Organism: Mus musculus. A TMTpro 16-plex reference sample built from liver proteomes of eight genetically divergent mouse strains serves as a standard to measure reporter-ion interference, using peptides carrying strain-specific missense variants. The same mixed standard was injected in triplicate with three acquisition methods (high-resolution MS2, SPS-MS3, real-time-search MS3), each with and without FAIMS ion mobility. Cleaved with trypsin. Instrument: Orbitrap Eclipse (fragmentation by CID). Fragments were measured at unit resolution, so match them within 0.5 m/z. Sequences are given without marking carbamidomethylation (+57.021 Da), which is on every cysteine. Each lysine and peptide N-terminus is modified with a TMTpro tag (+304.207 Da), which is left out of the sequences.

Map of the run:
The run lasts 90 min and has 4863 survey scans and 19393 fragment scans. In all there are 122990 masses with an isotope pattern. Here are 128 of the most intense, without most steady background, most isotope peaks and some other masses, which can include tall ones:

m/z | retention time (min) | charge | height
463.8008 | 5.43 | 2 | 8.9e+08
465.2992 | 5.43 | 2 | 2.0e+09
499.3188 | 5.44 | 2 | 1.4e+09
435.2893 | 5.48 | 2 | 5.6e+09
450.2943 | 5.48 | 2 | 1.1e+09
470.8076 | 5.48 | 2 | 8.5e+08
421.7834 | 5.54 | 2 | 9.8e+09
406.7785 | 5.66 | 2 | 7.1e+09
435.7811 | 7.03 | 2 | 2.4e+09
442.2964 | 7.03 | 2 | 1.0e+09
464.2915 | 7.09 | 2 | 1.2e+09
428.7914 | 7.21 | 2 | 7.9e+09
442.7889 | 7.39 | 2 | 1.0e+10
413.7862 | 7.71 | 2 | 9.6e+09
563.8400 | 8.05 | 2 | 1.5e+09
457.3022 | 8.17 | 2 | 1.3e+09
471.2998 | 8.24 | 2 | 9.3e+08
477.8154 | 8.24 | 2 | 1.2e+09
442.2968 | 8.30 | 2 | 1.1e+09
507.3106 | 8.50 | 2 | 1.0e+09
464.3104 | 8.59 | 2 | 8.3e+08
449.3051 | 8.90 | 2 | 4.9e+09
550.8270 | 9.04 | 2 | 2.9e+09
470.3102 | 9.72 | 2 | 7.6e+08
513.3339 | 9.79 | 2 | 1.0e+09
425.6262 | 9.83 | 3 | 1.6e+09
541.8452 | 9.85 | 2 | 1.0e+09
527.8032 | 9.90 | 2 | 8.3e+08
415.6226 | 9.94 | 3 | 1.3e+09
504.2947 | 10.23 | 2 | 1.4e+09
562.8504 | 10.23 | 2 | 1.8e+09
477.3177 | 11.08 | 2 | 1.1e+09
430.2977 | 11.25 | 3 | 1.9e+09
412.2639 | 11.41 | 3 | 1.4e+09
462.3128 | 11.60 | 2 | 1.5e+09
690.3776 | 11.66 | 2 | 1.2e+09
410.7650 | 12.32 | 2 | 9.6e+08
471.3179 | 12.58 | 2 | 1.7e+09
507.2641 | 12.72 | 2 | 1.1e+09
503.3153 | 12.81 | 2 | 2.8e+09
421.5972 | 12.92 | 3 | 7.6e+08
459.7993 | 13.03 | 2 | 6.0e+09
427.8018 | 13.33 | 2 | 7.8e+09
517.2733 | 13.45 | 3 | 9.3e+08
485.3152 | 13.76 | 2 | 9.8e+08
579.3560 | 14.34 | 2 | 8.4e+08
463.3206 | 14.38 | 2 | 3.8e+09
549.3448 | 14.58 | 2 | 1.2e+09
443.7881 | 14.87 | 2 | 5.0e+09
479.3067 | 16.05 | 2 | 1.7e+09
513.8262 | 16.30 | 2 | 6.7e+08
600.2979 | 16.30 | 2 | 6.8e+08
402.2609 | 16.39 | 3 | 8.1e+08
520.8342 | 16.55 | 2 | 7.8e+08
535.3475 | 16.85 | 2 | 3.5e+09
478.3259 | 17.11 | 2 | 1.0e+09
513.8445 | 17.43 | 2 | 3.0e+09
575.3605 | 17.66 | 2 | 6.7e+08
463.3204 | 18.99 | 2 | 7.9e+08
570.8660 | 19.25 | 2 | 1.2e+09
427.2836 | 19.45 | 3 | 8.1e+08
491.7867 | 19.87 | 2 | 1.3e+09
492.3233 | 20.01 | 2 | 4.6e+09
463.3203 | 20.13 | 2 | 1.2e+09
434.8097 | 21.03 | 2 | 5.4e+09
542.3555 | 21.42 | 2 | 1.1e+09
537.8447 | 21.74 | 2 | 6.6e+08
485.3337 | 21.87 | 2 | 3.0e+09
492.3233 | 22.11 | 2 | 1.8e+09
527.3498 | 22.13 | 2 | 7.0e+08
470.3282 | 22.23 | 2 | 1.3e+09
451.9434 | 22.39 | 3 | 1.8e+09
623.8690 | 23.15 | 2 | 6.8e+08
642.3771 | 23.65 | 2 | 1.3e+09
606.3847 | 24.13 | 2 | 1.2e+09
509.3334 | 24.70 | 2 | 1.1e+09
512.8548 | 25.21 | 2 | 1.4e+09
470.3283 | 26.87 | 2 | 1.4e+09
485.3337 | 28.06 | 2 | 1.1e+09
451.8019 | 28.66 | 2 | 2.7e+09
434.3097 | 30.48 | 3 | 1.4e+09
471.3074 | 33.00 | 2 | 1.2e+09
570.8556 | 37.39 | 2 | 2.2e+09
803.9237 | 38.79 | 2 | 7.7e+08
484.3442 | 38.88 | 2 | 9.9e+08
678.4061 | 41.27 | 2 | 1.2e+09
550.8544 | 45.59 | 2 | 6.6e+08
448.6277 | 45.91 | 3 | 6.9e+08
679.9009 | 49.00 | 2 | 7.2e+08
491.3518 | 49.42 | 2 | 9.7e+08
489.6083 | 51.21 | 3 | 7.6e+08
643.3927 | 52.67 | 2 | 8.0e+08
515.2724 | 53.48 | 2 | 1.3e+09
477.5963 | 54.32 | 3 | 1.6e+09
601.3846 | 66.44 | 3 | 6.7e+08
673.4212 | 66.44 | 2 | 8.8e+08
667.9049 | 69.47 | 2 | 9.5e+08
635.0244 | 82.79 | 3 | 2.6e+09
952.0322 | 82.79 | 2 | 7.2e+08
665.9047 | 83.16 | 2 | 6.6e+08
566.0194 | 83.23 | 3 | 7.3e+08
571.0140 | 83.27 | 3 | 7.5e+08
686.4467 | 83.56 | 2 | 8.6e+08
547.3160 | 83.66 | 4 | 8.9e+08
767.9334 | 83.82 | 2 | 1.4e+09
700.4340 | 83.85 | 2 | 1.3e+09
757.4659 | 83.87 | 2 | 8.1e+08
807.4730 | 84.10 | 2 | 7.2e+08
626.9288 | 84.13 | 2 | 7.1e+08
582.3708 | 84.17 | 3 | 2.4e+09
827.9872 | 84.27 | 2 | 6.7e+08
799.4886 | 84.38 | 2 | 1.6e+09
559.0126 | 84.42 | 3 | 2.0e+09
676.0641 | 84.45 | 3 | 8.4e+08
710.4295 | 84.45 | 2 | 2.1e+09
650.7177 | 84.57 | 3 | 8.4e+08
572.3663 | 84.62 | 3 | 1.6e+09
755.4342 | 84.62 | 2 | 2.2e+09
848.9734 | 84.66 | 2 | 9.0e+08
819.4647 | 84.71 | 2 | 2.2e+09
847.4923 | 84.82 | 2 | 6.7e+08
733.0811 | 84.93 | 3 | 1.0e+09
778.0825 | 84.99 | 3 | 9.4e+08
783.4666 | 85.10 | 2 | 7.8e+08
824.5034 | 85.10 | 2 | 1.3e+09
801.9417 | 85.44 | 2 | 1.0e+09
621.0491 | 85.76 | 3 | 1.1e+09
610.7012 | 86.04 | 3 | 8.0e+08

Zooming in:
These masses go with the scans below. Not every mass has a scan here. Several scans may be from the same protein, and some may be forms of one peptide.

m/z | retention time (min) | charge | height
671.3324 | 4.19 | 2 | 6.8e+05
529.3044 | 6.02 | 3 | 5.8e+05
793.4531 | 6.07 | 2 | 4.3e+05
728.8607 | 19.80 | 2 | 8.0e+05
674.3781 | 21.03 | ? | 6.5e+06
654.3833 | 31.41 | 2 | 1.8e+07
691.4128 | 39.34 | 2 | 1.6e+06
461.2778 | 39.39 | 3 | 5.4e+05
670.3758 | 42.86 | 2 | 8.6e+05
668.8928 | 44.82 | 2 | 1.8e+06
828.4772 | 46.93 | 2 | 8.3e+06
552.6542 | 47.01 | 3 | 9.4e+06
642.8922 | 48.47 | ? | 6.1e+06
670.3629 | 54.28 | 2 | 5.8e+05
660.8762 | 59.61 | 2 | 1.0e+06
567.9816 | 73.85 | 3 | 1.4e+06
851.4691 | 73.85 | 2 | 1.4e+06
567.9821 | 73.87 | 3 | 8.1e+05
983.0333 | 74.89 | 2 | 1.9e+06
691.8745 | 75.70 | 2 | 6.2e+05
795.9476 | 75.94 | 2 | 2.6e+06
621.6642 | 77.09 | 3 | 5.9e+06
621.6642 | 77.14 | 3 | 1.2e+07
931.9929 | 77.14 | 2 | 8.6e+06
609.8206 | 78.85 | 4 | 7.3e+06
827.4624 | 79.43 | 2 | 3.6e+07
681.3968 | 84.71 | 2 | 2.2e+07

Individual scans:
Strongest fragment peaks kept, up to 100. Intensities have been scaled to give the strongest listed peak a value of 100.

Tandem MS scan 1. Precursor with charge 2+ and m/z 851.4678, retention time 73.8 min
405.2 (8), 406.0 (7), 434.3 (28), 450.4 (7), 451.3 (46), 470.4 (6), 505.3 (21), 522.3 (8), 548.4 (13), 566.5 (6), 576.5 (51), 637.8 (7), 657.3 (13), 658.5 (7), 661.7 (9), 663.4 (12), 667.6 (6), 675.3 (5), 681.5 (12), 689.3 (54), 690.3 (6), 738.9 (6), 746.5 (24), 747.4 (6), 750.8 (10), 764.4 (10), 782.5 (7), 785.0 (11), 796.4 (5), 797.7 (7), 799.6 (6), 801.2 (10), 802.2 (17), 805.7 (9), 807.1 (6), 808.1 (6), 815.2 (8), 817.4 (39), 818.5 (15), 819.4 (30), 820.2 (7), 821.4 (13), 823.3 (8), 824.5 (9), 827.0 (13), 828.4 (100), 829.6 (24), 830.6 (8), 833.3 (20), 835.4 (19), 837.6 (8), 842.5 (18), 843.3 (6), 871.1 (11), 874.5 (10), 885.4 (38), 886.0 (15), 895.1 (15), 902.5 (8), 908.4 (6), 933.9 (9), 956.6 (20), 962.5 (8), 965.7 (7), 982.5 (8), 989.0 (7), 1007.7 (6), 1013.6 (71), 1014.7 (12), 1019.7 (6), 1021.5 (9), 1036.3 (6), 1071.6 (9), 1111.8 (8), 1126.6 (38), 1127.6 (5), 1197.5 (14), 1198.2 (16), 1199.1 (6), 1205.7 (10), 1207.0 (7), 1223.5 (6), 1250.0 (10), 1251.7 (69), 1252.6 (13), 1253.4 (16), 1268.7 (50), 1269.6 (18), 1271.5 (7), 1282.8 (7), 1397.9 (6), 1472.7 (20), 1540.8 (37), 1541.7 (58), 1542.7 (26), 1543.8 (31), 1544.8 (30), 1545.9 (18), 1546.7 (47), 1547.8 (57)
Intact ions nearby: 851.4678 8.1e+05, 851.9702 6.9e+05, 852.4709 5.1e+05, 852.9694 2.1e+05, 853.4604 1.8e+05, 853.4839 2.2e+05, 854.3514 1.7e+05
Ranking: {"EAALGAGFS(+27.99)DK": 0.90}
Identified fragments: 451.3 [y_1]; 566.5 [y_2]; 681.5 [y_3]; 828.4 [y_4]; 885.4 [y_5]; 956.6 [y_6]; 1013.6 [y_7]; 1126.6 [y_8]; 1197.5 [y_9]; 1268.7 [y_10]; 434.3 [b_1]; 505.3 [b_2]; 576.5 [b_3]; 689.3 [b_4]; 746.5 [b_5]; 817.4 [b_6]; 874.5 [b_7]; 1021.5 [b_8]; 1251.7 [b_10]; 663.4 [y_3-H2O]; 799.6 [b_6-H2O]; 548.4 [a_3 or y_2-H2O]; 842.5 [parent-H2O 2+]; 690.3 [b_4 M+1]; 747.4 [b_5 M+1]; 818.5 [b_6 M+1]; 829.6 [y_4 M+1]; 1014.7 [y_7 M+1]; 1127.6 [y_8 M+1]; 1252.6 [b_10 M+1]; 1269.6 [y_10 M+1]

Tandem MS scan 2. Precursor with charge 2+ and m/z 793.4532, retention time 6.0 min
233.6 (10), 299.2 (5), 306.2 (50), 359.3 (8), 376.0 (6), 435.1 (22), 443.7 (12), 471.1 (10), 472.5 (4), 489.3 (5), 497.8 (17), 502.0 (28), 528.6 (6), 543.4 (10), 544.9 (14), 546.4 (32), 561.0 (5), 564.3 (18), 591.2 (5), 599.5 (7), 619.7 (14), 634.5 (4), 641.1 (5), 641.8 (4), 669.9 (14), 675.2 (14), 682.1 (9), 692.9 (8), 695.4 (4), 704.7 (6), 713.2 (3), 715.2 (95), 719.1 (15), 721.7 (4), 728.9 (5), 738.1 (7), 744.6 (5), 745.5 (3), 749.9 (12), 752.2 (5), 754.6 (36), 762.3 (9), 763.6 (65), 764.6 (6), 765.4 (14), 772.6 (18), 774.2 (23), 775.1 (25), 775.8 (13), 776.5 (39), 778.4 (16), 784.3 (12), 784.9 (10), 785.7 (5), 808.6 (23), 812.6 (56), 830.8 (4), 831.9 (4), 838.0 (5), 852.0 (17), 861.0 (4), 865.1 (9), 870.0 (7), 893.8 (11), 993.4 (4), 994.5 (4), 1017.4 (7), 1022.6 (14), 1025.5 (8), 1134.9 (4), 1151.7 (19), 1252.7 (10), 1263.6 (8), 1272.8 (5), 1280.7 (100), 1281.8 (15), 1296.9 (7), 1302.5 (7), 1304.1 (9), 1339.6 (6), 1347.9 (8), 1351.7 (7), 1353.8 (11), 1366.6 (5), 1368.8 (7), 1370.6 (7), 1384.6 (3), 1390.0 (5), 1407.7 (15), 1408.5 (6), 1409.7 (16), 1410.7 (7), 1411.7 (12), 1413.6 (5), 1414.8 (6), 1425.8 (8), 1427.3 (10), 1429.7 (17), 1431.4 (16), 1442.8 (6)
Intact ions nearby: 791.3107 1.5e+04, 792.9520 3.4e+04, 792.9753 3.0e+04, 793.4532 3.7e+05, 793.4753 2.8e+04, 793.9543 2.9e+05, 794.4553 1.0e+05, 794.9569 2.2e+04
Ranking: {"KREEEMR": 0.85, "none of these": 0.15}
Identified fragments: 306.2 [y_2]; 435.1 [y_3]; 564.3 [y_4]; 893.8 [b_2]; 1022.6 [b_3]; 1151.7 [b_4]; 1280.7 [b_5]; 1411.7 [b_6]; 675.2 [y_5-H2O]; 1263.6 [b_5-NH3]; 784.3 [parent-H2O 2+]; 1281.8 [b_5 M+1]

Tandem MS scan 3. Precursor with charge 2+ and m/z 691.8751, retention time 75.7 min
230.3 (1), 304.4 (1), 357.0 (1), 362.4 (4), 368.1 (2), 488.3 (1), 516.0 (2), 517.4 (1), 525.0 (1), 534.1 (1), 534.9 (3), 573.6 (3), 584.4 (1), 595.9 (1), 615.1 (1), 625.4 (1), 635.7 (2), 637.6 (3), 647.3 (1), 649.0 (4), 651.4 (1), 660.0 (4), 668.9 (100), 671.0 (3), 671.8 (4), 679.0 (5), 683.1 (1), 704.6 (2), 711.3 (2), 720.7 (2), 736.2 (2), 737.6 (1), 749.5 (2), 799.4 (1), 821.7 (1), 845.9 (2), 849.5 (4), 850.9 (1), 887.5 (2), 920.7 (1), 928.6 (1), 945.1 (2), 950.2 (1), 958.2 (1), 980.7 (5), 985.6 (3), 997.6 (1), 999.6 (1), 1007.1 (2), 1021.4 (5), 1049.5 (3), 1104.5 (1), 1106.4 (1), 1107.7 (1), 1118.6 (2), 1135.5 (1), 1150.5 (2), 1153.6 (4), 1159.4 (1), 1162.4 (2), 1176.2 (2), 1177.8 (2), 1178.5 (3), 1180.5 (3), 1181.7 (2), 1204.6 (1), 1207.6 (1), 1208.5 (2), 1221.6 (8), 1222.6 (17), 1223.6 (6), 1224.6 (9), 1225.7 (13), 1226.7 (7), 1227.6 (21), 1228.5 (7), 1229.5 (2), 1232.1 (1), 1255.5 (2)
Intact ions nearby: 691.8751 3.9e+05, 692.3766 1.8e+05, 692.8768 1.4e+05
Ranking: {"GPGYGIMS(+27.99)IR": 0.30, "none of these": 0.70}
Identified fragments: 1021.4 [y_9]; 362.4 [b_1]; 736.2 [b_5]; 980.7 [b_7]; 1180.5 [a_9]

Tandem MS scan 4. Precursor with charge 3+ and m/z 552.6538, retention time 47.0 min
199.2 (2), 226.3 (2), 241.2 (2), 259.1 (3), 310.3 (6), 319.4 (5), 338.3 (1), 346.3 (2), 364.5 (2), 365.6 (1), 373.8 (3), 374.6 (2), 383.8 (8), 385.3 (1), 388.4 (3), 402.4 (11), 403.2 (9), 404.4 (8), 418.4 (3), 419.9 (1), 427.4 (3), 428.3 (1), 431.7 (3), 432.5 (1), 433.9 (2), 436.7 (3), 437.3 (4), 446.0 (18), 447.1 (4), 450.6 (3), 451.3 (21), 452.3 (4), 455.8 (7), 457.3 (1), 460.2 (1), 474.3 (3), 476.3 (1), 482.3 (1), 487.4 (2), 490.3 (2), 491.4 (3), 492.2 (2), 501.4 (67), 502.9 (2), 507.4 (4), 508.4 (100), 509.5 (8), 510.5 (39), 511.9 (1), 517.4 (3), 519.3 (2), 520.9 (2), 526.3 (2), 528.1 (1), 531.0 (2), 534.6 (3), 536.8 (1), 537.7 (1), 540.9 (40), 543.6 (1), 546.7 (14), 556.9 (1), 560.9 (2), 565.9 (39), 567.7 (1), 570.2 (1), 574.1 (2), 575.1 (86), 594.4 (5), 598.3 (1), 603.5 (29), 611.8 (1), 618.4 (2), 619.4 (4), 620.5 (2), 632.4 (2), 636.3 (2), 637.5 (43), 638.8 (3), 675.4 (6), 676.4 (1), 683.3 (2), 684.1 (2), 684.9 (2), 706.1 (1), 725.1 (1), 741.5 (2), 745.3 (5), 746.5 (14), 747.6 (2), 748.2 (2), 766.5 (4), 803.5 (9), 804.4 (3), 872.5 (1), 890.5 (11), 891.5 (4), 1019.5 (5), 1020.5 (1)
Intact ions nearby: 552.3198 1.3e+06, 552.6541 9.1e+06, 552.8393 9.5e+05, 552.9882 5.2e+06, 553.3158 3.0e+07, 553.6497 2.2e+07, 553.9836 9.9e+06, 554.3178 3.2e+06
Ranking: {"VLGTAGSEEGK": 0.99}
Identified fragments: 451.3 [y_1]; 508.4 [y_2]; 637.5 [y_3]; 766.5 [y_4]; 427.4 [y_5 2+]; 455.8 [y_6 2+]; 517.4 [b_2]; 675.4 [b_4]; 746.5 [b_5]; 373.8 [b_5 2+]; 803.5 [b_6]; 402.4 [b_6 2+]; 890.5 [b_7]; 446.0 [b_7 2+]; 1019.5 [b_8]; 510.5 [b_8 2+]; 575.1 [b_9 2+]; 603.5 [b_10 2+]; 619.4 [y_3-H2O]; 501.4 [b_8-H2O 2+]; 565.9 [b_9-H2O 2+]; 546.7 [parent-H2O 3+]; 452.3 [y_1 M+1]; 509.5 [y_2 M+1]; 620.5 [y_3-H2O M+1]; 676.4 [b_4 M+1]; 747.6 [b_5 M+1]; 804.4 [b_6 M+1]; 891.5 [b_7 M+1]; 1020.5 [b_8 M+1]

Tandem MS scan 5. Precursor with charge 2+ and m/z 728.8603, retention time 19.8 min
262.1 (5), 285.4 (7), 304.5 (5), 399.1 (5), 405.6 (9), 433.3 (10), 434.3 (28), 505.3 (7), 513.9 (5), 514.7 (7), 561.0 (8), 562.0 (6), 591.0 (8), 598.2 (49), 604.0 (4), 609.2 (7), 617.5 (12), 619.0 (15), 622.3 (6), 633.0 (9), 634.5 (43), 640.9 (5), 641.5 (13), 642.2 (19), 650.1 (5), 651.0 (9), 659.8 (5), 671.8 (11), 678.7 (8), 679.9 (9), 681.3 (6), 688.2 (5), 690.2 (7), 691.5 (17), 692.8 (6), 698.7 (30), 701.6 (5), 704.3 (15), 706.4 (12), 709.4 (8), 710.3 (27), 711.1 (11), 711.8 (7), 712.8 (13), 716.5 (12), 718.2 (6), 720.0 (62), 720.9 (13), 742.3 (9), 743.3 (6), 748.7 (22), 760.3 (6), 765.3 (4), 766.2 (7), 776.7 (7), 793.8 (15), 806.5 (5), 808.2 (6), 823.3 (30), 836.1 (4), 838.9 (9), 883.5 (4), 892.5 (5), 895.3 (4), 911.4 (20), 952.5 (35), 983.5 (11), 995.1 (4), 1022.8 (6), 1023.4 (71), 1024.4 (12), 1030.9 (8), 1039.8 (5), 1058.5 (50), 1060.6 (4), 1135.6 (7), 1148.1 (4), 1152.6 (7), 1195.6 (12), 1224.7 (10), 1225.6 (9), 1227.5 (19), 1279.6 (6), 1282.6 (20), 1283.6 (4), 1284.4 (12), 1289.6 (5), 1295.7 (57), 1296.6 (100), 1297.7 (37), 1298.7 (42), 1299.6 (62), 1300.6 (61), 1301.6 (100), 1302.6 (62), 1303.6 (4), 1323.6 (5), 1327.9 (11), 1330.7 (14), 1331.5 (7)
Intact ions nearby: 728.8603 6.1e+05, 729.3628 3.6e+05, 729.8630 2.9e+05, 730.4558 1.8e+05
Ranking: {"EAENYFHSR": 0.99}
Identified fragments: 262.1 [y_2]; 399.1 [y_3]; 709.4 [y_5]; 823.3 [y_6]; 952.5 [y_7]; 1023.4 [y_8]; 434.3 [b_1]; 505.3 [b_2]; 634.5 [b_3]; 911.4 [b_5]; 1058.5 [b_6]; 1195.6 [b_7]; 598.2 [b_7 2+]; 1282.6 [b_8]; 720.0 [parent-H2O 2+]; 1024.4 [y_8 M+1]; 1283.6 [b_8 M+1]

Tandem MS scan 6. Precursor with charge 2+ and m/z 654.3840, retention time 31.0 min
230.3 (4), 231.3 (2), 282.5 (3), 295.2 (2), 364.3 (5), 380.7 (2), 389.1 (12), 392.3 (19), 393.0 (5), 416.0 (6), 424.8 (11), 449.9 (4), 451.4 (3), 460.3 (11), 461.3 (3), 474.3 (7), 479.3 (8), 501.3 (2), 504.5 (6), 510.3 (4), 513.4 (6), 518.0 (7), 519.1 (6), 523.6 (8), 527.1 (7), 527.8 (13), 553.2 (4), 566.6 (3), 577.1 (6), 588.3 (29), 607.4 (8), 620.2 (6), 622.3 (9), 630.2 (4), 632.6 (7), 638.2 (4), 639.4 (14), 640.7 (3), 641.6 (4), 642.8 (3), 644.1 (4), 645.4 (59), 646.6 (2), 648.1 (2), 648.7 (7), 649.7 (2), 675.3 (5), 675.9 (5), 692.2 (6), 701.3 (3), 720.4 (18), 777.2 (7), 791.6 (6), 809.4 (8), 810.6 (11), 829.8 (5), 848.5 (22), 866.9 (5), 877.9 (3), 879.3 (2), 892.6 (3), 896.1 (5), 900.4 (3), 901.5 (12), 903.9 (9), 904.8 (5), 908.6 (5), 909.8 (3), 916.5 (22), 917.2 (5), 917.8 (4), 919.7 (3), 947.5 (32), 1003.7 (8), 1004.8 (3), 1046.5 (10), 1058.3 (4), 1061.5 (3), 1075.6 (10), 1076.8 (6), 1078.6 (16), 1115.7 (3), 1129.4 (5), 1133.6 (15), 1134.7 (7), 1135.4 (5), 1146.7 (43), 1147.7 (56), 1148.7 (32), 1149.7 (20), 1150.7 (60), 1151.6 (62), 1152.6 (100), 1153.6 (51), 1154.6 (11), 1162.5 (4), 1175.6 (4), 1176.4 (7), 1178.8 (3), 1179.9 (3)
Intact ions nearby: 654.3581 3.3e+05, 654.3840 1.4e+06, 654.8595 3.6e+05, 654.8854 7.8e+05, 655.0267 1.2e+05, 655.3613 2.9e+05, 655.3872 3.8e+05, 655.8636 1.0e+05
Ranking: {"SSQIGAVVSR": 0.99}
Identified fragments: 460.3 [y_4]; 588.3 [y_6]; 916.5 [y_9]; 392.3 [b_1]; 479.3 [b_2]; 607.4 [b_3]; 720.4 [b_4]; 848.5 [b_6]; 947.5 [b_7]; 1046.5 [b_8]; 1133.6 [b_9]; 513.4 [y_5-H2O]; 364.3 [a_1]; 451.4 [a_2]; 645.4 [parent-H2O 2+]; 1134.7 [b_9 M+1]

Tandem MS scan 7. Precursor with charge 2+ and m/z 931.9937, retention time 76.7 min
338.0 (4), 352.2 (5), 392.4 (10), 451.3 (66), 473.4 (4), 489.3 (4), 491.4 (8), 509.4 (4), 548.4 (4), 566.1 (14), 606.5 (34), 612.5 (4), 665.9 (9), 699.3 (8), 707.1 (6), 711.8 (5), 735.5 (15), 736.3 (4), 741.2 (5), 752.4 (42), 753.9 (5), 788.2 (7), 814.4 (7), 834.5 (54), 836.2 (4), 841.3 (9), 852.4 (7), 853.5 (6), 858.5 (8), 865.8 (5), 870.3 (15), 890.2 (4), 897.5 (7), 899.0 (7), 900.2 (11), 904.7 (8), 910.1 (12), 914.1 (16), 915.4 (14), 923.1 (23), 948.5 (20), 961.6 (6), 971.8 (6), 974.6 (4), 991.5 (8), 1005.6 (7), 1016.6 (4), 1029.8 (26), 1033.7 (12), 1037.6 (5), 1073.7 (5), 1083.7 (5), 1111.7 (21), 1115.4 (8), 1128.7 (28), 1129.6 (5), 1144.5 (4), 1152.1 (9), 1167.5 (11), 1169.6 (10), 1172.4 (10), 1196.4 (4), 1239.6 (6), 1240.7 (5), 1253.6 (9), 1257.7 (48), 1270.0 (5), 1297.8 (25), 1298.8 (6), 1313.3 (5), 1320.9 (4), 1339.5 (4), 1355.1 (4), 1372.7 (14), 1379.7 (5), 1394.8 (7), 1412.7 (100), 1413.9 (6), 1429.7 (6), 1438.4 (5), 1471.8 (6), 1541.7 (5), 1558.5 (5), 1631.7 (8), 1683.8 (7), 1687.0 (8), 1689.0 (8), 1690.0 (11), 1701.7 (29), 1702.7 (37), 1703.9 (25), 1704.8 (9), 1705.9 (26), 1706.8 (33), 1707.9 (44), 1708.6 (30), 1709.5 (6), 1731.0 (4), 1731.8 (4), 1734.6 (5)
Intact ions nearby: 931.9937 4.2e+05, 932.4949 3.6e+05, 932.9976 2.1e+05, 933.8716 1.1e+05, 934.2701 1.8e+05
Ranking: {"SVDEVNYWDK": 0.99}
Identified fragments: 451.3 [y_1]; 752.4 [y_3]; 915.4 [y_4]; 1029.8 [y_5]; 1128.7 [y_6]; 1257.7 [y_7]; 1372.7 [y_8]; 1471.8 [y_9]; 392.4 [b_1]; 491.4 [b_2]; 606.5 [b_3]; 735.5 [b_4]; 834.5 [b_5]; 948.5 [b_6]; 1111.7 [b_7]; 1297.8 [b_8]; 1412.7 [b_9]; 548.4 [y_2-H2O]; 897.5 [y_4-H2O]; 1239.6 [y_7-H2O]; 473.4 [b_2-H2O]; 1394.8 [b_9-H2O]; 923.1 [parent-H2O 2+]; 1129.6 [y_6 M+1]; 1298.8 [b_8 M+1]

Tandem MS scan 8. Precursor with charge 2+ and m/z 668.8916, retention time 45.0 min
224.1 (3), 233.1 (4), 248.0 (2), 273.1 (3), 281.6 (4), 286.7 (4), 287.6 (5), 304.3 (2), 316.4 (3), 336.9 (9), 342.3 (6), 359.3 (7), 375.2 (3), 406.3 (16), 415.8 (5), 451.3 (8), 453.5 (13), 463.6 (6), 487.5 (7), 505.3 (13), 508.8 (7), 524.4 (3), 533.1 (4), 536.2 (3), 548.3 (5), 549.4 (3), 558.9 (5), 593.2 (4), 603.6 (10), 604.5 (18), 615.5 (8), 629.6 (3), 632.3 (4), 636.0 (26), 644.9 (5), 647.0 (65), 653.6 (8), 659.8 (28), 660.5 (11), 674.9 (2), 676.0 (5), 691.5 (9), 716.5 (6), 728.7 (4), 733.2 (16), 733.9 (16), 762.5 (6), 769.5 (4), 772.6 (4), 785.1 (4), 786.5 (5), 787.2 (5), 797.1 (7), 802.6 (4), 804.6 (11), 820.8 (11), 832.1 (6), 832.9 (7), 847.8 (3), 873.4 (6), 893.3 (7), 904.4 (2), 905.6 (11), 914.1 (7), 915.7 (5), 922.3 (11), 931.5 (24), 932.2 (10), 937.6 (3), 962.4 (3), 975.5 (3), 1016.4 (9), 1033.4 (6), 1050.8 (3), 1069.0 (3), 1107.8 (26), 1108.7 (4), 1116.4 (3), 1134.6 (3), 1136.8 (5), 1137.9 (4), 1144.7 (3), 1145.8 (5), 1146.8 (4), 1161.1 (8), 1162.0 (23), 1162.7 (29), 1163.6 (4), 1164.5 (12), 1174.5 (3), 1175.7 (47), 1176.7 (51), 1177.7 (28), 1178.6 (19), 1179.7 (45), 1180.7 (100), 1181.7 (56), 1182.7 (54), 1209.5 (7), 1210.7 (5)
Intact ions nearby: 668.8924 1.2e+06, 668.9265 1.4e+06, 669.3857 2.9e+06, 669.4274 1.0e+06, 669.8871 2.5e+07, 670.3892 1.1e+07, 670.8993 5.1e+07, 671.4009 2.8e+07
Ranking: {"TVVSLTQER": 0.99}
Identified fragments: 304.3 [y_2]; 733.2 [y_6]; 931.5 [y_8]; 406.3 [b_1]; 505.3 [b_2]; 604.5 [b_3]; 691.5 [b_4]; 804.6 [b_5]; 905.6 [b_6]; 1162.7 [b_8]; 716.5 [y_6-NH3]; 786.5 [b_5-H2O]; 1144.7 [b_8-H2O]; 659.8 [parent-H2O 2+]; 1163.6 [b_8 M+1]

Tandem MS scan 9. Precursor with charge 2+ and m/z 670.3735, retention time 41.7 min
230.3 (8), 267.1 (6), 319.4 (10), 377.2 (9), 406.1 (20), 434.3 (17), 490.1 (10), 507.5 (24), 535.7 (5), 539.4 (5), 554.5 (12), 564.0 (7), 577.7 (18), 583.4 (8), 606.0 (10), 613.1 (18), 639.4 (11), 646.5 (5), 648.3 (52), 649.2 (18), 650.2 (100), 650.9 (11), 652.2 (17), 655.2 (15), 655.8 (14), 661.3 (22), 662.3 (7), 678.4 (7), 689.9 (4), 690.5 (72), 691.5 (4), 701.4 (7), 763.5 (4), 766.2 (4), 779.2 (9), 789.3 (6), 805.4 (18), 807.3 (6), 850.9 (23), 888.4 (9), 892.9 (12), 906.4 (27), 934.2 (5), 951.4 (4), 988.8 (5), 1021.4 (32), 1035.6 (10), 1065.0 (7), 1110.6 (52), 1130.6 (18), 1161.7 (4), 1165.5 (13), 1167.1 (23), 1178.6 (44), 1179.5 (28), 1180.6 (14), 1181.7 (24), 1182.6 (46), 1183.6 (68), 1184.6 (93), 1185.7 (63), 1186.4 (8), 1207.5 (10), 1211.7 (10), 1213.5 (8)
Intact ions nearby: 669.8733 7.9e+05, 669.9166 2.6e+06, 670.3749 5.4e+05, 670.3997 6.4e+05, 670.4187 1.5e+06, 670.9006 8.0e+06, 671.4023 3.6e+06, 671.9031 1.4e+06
Ranking: {"ETDISTLTR": 0.99}
Identified fragments: 490.1 [y_4]; 690.5 [y_6]; 805.4 [y_7]; 906.4 [y_8]; 434.3 [b_1]; 650.2 [b_3]; 763.5 [b_4]; 951.4 [b_6]; 1165.5 [b_8]; 888.4 [y_8-H2O]; 406.1 [a_1]; 507.5 [a_2]; 661.3 [parent-H2O 2+]; 691.5 [y_6 M+1]

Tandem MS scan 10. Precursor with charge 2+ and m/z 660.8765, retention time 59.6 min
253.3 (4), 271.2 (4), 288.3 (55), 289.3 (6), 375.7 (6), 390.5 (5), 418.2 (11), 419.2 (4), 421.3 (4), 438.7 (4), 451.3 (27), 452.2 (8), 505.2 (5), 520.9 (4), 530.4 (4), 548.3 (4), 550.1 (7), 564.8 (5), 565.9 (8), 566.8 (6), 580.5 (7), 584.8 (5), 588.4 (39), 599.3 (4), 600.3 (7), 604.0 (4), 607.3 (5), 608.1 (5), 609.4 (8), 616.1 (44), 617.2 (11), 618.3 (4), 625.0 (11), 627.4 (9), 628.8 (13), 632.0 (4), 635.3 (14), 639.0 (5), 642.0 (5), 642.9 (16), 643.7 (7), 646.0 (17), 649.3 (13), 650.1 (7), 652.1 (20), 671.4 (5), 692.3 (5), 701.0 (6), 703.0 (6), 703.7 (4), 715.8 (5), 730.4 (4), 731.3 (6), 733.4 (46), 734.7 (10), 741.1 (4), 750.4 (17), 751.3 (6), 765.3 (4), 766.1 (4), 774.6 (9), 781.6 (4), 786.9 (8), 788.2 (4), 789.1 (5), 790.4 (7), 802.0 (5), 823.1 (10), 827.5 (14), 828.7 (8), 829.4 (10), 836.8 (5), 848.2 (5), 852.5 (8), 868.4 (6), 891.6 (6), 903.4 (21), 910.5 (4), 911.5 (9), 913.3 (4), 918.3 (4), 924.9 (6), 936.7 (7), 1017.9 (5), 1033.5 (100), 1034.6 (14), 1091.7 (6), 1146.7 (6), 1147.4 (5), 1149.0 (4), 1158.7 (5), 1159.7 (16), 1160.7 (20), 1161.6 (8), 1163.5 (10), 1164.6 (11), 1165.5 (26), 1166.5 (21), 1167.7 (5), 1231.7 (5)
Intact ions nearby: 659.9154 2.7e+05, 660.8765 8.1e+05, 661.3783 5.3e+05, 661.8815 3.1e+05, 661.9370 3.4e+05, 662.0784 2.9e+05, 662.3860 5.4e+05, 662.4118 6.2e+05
Ranking: {"ISIDGQDIR": 0.99}
Identified fragments: 288.3 [y_2]; 588.4 [y_5]; 903.4 [y_8]; 418.2 [b_1]; 505.2 [b_2]; 733.4 [b_4]; 790.4 [b_5]; 1033.5 [b_7]; 1146.7 [b_8]; 271.2 [y_2-NH3]; 600.3 [b_3-H2O]; 652.1 [parent-H2O 2+]; 419.2 [b_1 M+1]; 1034.6 [b_7 M+1]

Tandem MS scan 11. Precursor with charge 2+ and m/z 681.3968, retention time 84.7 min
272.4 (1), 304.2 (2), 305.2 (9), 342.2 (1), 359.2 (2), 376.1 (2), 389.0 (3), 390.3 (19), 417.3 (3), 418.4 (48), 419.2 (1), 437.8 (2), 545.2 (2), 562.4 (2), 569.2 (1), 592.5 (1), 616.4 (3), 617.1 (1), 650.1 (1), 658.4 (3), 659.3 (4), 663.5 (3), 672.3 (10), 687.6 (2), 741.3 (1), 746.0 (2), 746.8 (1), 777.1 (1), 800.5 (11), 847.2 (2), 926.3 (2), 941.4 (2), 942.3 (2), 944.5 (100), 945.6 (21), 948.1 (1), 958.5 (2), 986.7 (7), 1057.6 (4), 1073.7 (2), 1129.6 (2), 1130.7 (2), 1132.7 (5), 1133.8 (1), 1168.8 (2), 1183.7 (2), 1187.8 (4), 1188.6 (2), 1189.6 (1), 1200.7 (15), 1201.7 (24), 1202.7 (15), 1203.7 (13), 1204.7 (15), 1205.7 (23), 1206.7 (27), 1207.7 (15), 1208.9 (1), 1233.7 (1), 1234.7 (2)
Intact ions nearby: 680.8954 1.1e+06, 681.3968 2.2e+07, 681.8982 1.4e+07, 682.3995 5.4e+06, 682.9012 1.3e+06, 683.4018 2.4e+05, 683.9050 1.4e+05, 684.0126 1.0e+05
Ranking: {"LPTALWSGGR": 0.99}
Identified fragments: 562.4 [y_5]; 944.5 [y_9]; 418.4 [b_1]; 616.4 [b_3]; 800.5 [b_5]; 986.7 [b_6]; 1073.7 [b_7]; 1187.8 [b_9]; 359.2 [y_4-NH3]; 545.2 [y_5-NH3]; 658.4 [y_6-NH3]; 390.3 [a_1]; 659.3 [a_4]; 672.3 [parent-H2O 2+]; 419.2 [b_1 M+1]; 945.6 [y_9 M+1]

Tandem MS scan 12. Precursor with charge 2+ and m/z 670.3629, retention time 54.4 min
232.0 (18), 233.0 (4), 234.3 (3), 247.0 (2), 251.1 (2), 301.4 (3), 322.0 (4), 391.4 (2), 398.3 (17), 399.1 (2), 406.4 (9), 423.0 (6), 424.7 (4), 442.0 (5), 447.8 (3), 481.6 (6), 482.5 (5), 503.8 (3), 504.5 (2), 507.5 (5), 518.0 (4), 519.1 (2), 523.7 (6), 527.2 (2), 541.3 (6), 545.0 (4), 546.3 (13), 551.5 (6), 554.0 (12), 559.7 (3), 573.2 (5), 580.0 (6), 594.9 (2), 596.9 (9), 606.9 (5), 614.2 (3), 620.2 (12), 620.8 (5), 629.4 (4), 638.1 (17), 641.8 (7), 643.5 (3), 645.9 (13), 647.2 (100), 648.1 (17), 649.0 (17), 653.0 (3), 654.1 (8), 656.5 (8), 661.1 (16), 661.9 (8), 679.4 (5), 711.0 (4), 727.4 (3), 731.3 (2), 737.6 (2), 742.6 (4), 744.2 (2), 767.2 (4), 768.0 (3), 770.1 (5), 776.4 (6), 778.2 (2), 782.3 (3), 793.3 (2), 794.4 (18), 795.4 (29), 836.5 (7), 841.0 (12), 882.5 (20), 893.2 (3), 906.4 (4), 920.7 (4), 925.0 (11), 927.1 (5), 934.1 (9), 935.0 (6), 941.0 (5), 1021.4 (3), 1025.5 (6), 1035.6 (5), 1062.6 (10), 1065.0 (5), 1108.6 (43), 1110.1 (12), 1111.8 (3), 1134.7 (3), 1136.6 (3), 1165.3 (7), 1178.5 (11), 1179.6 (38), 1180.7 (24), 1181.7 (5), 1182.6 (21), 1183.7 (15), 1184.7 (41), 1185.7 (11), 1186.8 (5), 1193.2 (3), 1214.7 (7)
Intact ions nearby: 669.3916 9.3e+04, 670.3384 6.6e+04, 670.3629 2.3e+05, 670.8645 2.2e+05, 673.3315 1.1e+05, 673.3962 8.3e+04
Ranking: {"TT(+27.99)IFSPEGR": 0.25, "TTIFS(+27.99)PEGR": 0.05, "none of these": 0.70}
Positional isomers that this scan does not fully resolve.
Identified fragments (first sequence): 232.0 [y_2]; 406.4 [b_1]; 795.4 [b_4]; 882.5 [b_5]; 1108.6 [b_7]; 527.2 [y_5-H2O]; 620.2 [a_3]; 661.1 [parent-H2O 2+]

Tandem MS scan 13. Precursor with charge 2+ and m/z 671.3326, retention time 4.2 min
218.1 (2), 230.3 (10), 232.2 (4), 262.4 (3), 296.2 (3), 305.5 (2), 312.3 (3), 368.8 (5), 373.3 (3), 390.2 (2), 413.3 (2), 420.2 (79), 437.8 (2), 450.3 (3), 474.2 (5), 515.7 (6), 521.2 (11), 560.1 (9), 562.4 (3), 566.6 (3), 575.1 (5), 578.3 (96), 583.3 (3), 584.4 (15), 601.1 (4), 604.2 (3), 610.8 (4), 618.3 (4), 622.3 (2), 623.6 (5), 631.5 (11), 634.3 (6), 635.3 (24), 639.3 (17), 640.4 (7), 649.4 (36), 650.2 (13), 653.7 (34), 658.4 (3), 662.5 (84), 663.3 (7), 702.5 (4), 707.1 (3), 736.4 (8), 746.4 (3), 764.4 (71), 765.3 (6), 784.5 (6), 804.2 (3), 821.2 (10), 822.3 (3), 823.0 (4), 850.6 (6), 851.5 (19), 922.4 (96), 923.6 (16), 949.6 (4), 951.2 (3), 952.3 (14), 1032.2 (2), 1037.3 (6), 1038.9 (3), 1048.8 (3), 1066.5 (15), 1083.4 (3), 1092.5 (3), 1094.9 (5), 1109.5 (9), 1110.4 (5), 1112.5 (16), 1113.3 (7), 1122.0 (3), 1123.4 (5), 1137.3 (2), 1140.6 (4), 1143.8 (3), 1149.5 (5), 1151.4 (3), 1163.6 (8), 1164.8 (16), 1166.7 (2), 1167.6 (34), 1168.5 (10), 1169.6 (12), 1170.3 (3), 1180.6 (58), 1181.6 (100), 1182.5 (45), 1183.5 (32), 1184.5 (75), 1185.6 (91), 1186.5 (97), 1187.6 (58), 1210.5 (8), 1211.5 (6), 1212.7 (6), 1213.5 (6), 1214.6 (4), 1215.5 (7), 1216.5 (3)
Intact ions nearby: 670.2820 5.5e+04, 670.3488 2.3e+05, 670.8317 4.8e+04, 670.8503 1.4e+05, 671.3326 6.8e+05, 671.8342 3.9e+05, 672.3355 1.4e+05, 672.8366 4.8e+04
Ranking: {"DTNESTNTR": 0.99}
Identified fragments: 390.2 [y_3]; 578.3 [y_5]; 821.2 [y_7]; 922.4 [y_8]; 420.2 [b_1]; 521.2 [b_2]; 635.3 [b_3]; 764.4 [b_4]; 851.5 [b_5]; 952.3 [b_6]; 1066.5 [b_7]; 1167.6 [b_8]; 618.3 [b_3-NH3]; 746.4 [b_4-H2O]; 1149.5 [b_8-H2O]; 736.4 [a_4]; 662.5 [parent-H2O 2+]; 765.3 [b_4 M+1]; 822.3 [y_7 M+1]; 923.6 [y_8 M+1]; 1168.5 [b_8 M+1]

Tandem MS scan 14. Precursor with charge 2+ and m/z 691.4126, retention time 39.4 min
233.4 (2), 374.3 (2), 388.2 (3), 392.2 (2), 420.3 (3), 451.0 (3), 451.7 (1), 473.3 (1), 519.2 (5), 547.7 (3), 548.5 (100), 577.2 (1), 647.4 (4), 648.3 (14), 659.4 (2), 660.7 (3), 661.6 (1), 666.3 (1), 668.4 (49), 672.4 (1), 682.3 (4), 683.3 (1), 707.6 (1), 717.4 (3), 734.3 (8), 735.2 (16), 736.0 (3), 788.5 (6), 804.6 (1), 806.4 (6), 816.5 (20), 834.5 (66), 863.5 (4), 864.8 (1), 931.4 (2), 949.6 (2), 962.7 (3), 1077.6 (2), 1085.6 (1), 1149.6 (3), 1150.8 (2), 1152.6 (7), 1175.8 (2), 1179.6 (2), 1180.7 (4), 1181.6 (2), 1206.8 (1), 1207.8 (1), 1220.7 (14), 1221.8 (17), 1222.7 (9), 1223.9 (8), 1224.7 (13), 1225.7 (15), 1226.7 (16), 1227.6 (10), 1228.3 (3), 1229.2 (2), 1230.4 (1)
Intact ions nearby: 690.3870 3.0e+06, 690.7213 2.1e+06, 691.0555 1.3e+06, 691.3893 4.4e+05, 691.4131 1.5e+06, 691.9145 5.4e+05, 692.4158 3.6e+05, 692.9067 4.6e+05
Ranking: {"S(+27.99)VESVPK": 0.90}
Identified fragments: 548.5 [y_2]; 647.4 [y_3]; 734.3 [y_4]; 863.5 [y_5]; 962.7 [y_6]; 420.3 [b_1]; 519.2 [b_2]; 648.3 [b_3]; 735.2 [b_4]; 834.5 [b_5]; 816.5 [b_5-H2O]; 806.4 [a_5]; 682.3 [parent-H2O 2+]; 736.0 [b_4 M+1]

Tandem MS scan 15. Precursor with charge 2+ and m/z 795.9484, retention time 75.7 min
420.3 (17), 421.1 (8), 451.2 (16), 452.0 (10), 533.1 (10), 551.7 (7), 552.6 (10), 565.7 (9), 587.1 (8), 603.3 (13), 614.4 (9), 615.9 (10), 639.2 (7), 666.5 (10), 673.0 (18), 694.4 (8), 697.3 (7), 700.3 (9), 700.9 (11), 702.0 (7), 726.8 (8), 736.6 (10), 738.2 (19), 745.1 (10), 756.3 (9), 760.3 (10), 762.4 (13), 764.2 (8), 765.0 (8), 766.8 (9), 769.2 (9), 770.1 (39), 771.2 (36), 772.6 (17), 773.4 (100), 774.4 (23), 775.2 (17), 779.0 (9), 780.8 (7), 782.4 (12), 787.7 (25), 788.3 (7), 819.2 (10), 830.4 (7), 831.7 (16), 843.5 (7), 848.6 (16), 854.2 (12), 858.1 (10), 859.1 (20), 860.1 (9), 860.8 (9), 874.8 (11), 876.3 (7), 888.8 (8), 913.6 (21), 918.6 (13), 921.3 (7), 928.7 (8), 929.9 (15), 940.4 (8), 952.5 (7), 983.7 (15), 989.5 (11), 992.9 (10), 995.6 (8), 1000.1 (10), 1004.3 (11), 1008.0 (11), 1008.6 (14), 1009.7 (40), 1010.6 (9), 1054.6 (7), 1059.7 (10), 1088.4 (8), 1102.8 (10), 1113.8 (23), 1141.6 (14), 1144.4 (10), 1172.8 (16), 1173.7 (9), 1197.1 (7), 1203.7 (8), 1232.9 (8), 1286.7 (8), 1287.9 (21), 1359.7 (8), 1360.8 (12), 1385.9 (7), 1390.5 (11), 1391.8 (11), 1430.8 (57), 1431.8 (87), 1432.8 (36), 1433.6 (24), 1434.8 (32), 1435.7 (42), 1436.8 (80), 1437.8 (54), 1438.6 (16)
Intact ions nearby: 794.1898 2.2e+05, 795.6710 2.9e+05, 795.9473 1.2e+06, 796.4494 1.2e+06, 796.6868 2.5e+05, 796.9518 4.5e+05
Ranking: unassigned

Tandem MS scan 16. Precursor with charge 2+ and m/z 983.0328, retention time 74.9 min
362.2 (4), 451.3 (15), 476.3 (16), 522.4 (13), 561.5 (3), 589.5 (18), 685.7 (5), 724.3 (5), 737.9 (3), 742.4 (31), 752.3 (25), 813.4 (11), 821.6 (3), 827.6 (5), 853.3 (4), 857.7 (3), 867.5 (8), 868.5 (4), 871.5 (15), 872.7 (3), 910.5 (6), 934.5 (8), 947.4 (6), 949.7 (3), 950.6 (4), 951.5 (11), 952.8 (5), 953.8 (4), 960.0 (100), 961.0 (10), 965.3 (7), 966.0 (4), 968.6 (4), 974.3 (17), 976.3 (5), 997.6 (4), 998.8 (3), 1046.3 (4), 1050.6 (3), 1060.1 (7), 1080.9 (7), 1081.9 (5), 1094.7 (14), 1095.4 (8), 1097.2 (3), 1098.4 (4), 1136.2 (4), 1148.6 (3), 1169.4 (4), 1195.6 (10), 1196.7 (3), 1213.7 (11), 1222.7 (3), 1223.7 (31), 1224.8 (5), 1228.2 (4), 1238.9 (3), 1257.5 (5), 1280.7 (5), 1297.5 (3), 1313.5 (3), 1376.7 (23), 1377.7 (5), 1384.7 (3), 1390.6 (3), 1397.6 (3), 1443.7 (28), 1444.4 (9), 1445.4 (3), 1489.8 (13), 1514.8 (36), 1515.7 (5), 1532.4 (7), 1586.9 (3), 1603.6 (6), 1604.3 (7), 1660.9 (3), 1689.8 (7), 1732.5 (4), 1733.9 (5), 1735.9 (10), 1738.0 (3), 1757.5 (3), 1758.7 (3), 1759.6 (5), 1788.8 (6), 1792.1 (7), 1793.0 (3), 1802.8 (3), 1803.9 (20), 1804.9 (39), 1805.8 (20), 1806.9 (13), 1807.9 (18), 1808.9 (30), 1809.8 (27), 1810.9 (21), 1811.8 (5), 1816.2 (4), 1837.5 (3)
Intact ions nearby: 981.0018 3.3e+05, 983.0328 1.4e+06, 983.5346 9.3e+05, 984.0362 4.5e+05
Ranking: {"GNIYS(+27.99)LNEGYAK": 0.90}
Identified fragments: 451.3 [y_1]; 522.4 [y_2]; 742.4 [y_4]; 871.5 [y_5]; 1213.7 [y_8]; 1376.7 [y_9]; 1489.8 [y_10]; 362.2 [b_1]; 476.3 [b_2]; 589.5 [b_3]; 752.3 [b_4]; 867.5 [b_5]; 1094.7 [b_7]; 1223.7 [b_8]; 1280.7 [b_9]; 1443.7 [b_10]; 1514.8 [b_11]; 968.6 [y_6-NH3]; 1586.9 [y_11-NH3]; 561.5 [a_3]; 1195.6 [y_8-H2O or a_8]; 974.3 [parent-H2O 2+]; 868.5 [b_5 M+1]; 872.7 [y_5 M+1]; 1224.8 [b_8 M+1]; 1377.7 [y_9 M+1]; 1515.7 [b_11 M+1]

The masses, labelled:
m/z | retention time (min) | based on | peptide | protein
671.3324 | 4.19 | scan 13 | DTNESTNTR | Tmed10
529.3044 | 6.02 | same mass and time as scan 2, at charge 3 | KREEEMR | Tmed10
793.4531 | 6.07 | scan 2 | KREEEMR | Tmed10
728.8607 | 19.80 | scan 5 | EAENYFHSR | Pnpo
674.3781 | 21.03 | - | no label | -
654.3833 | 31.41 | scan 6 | SSQIGAVVSR | Pnpo
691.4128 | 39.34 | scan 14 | S(+27.99)VESVPK | Adh5
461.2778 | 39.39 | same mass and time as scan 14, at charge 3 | S(+27.99)VESVPK | Adh5
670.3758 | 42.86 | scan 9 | ETDISTLTR | Fbp1
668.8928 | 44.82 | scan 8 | TVVSLTQER | Abcb4
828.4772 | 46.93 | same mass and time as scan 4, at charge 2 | VLGTAGSEEGK | Cryz
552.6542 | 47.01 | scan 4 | VLGTAGSEEGK | Cryz
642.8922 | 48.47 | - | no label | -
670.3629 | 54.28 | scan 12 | TT(+27.99)IFSPEGR (only a guess) | Psma4, if the peptide is right
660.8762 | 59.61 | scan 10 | ISIDGQDIR | Abcb4
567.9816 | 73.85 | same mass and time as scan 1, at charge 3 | EAALGAGFS(+27.99)DK | Hadhb
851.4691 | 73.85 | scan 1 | EAALGAGFS(+27.99)DK | Hadhb
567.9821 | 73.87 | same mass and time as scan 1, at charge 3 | EAALGAGFS(+27.99)DK | Hadhb
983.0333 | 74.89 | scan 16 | GNIYS(+27.99)LNEGYAK | Fbp1
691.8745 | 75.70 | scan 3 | GPGYGIMS(+27.99)IR (only a guess) | a variant or close relative of Bckdha, if the peptide is right
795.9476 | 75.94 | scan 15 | no label | -
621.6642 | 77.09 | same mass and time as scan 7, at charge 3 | SVDEVNYWDK | Bckdha
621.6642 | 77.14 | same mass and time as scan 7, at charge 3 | SVDEVNYWDK | Bckdha
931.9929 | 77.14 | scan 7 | SVDEVNYWDK | Bckdha
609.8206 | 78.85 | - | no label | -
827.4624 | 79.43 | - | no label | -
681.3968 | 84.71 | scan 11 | LPTALWSGGR | Lipa

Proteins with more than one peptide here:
- Scans 2 and 13: 2 peptides of Transmembrane emp24 domain-containing protein 10 (Tmed10, Q9D1D4). These scans cover residues 170-185 of its 219 residues.
- Scans 5 and 6: 2 peptides of Pyridoxine-5'-phosphate oxidase (Pnpo, Q91XF0). These scans cover residues 153-161 and 164-173 of its 261 residues.
- Scans 8 and 10: 2 peptides of Phosphatidylcholine translocator ABCB4 (Abcb4, P21440). These scans cover residues 450-458 and 902-910 of its 1276 residues.
- Scans 9 and 16: 2 peptides of Fructose-1,6-bisphosphatase 1 (Fbp1, Q9QXD6). These scans cover residues 8-16 and 207-218 of its 338 residues.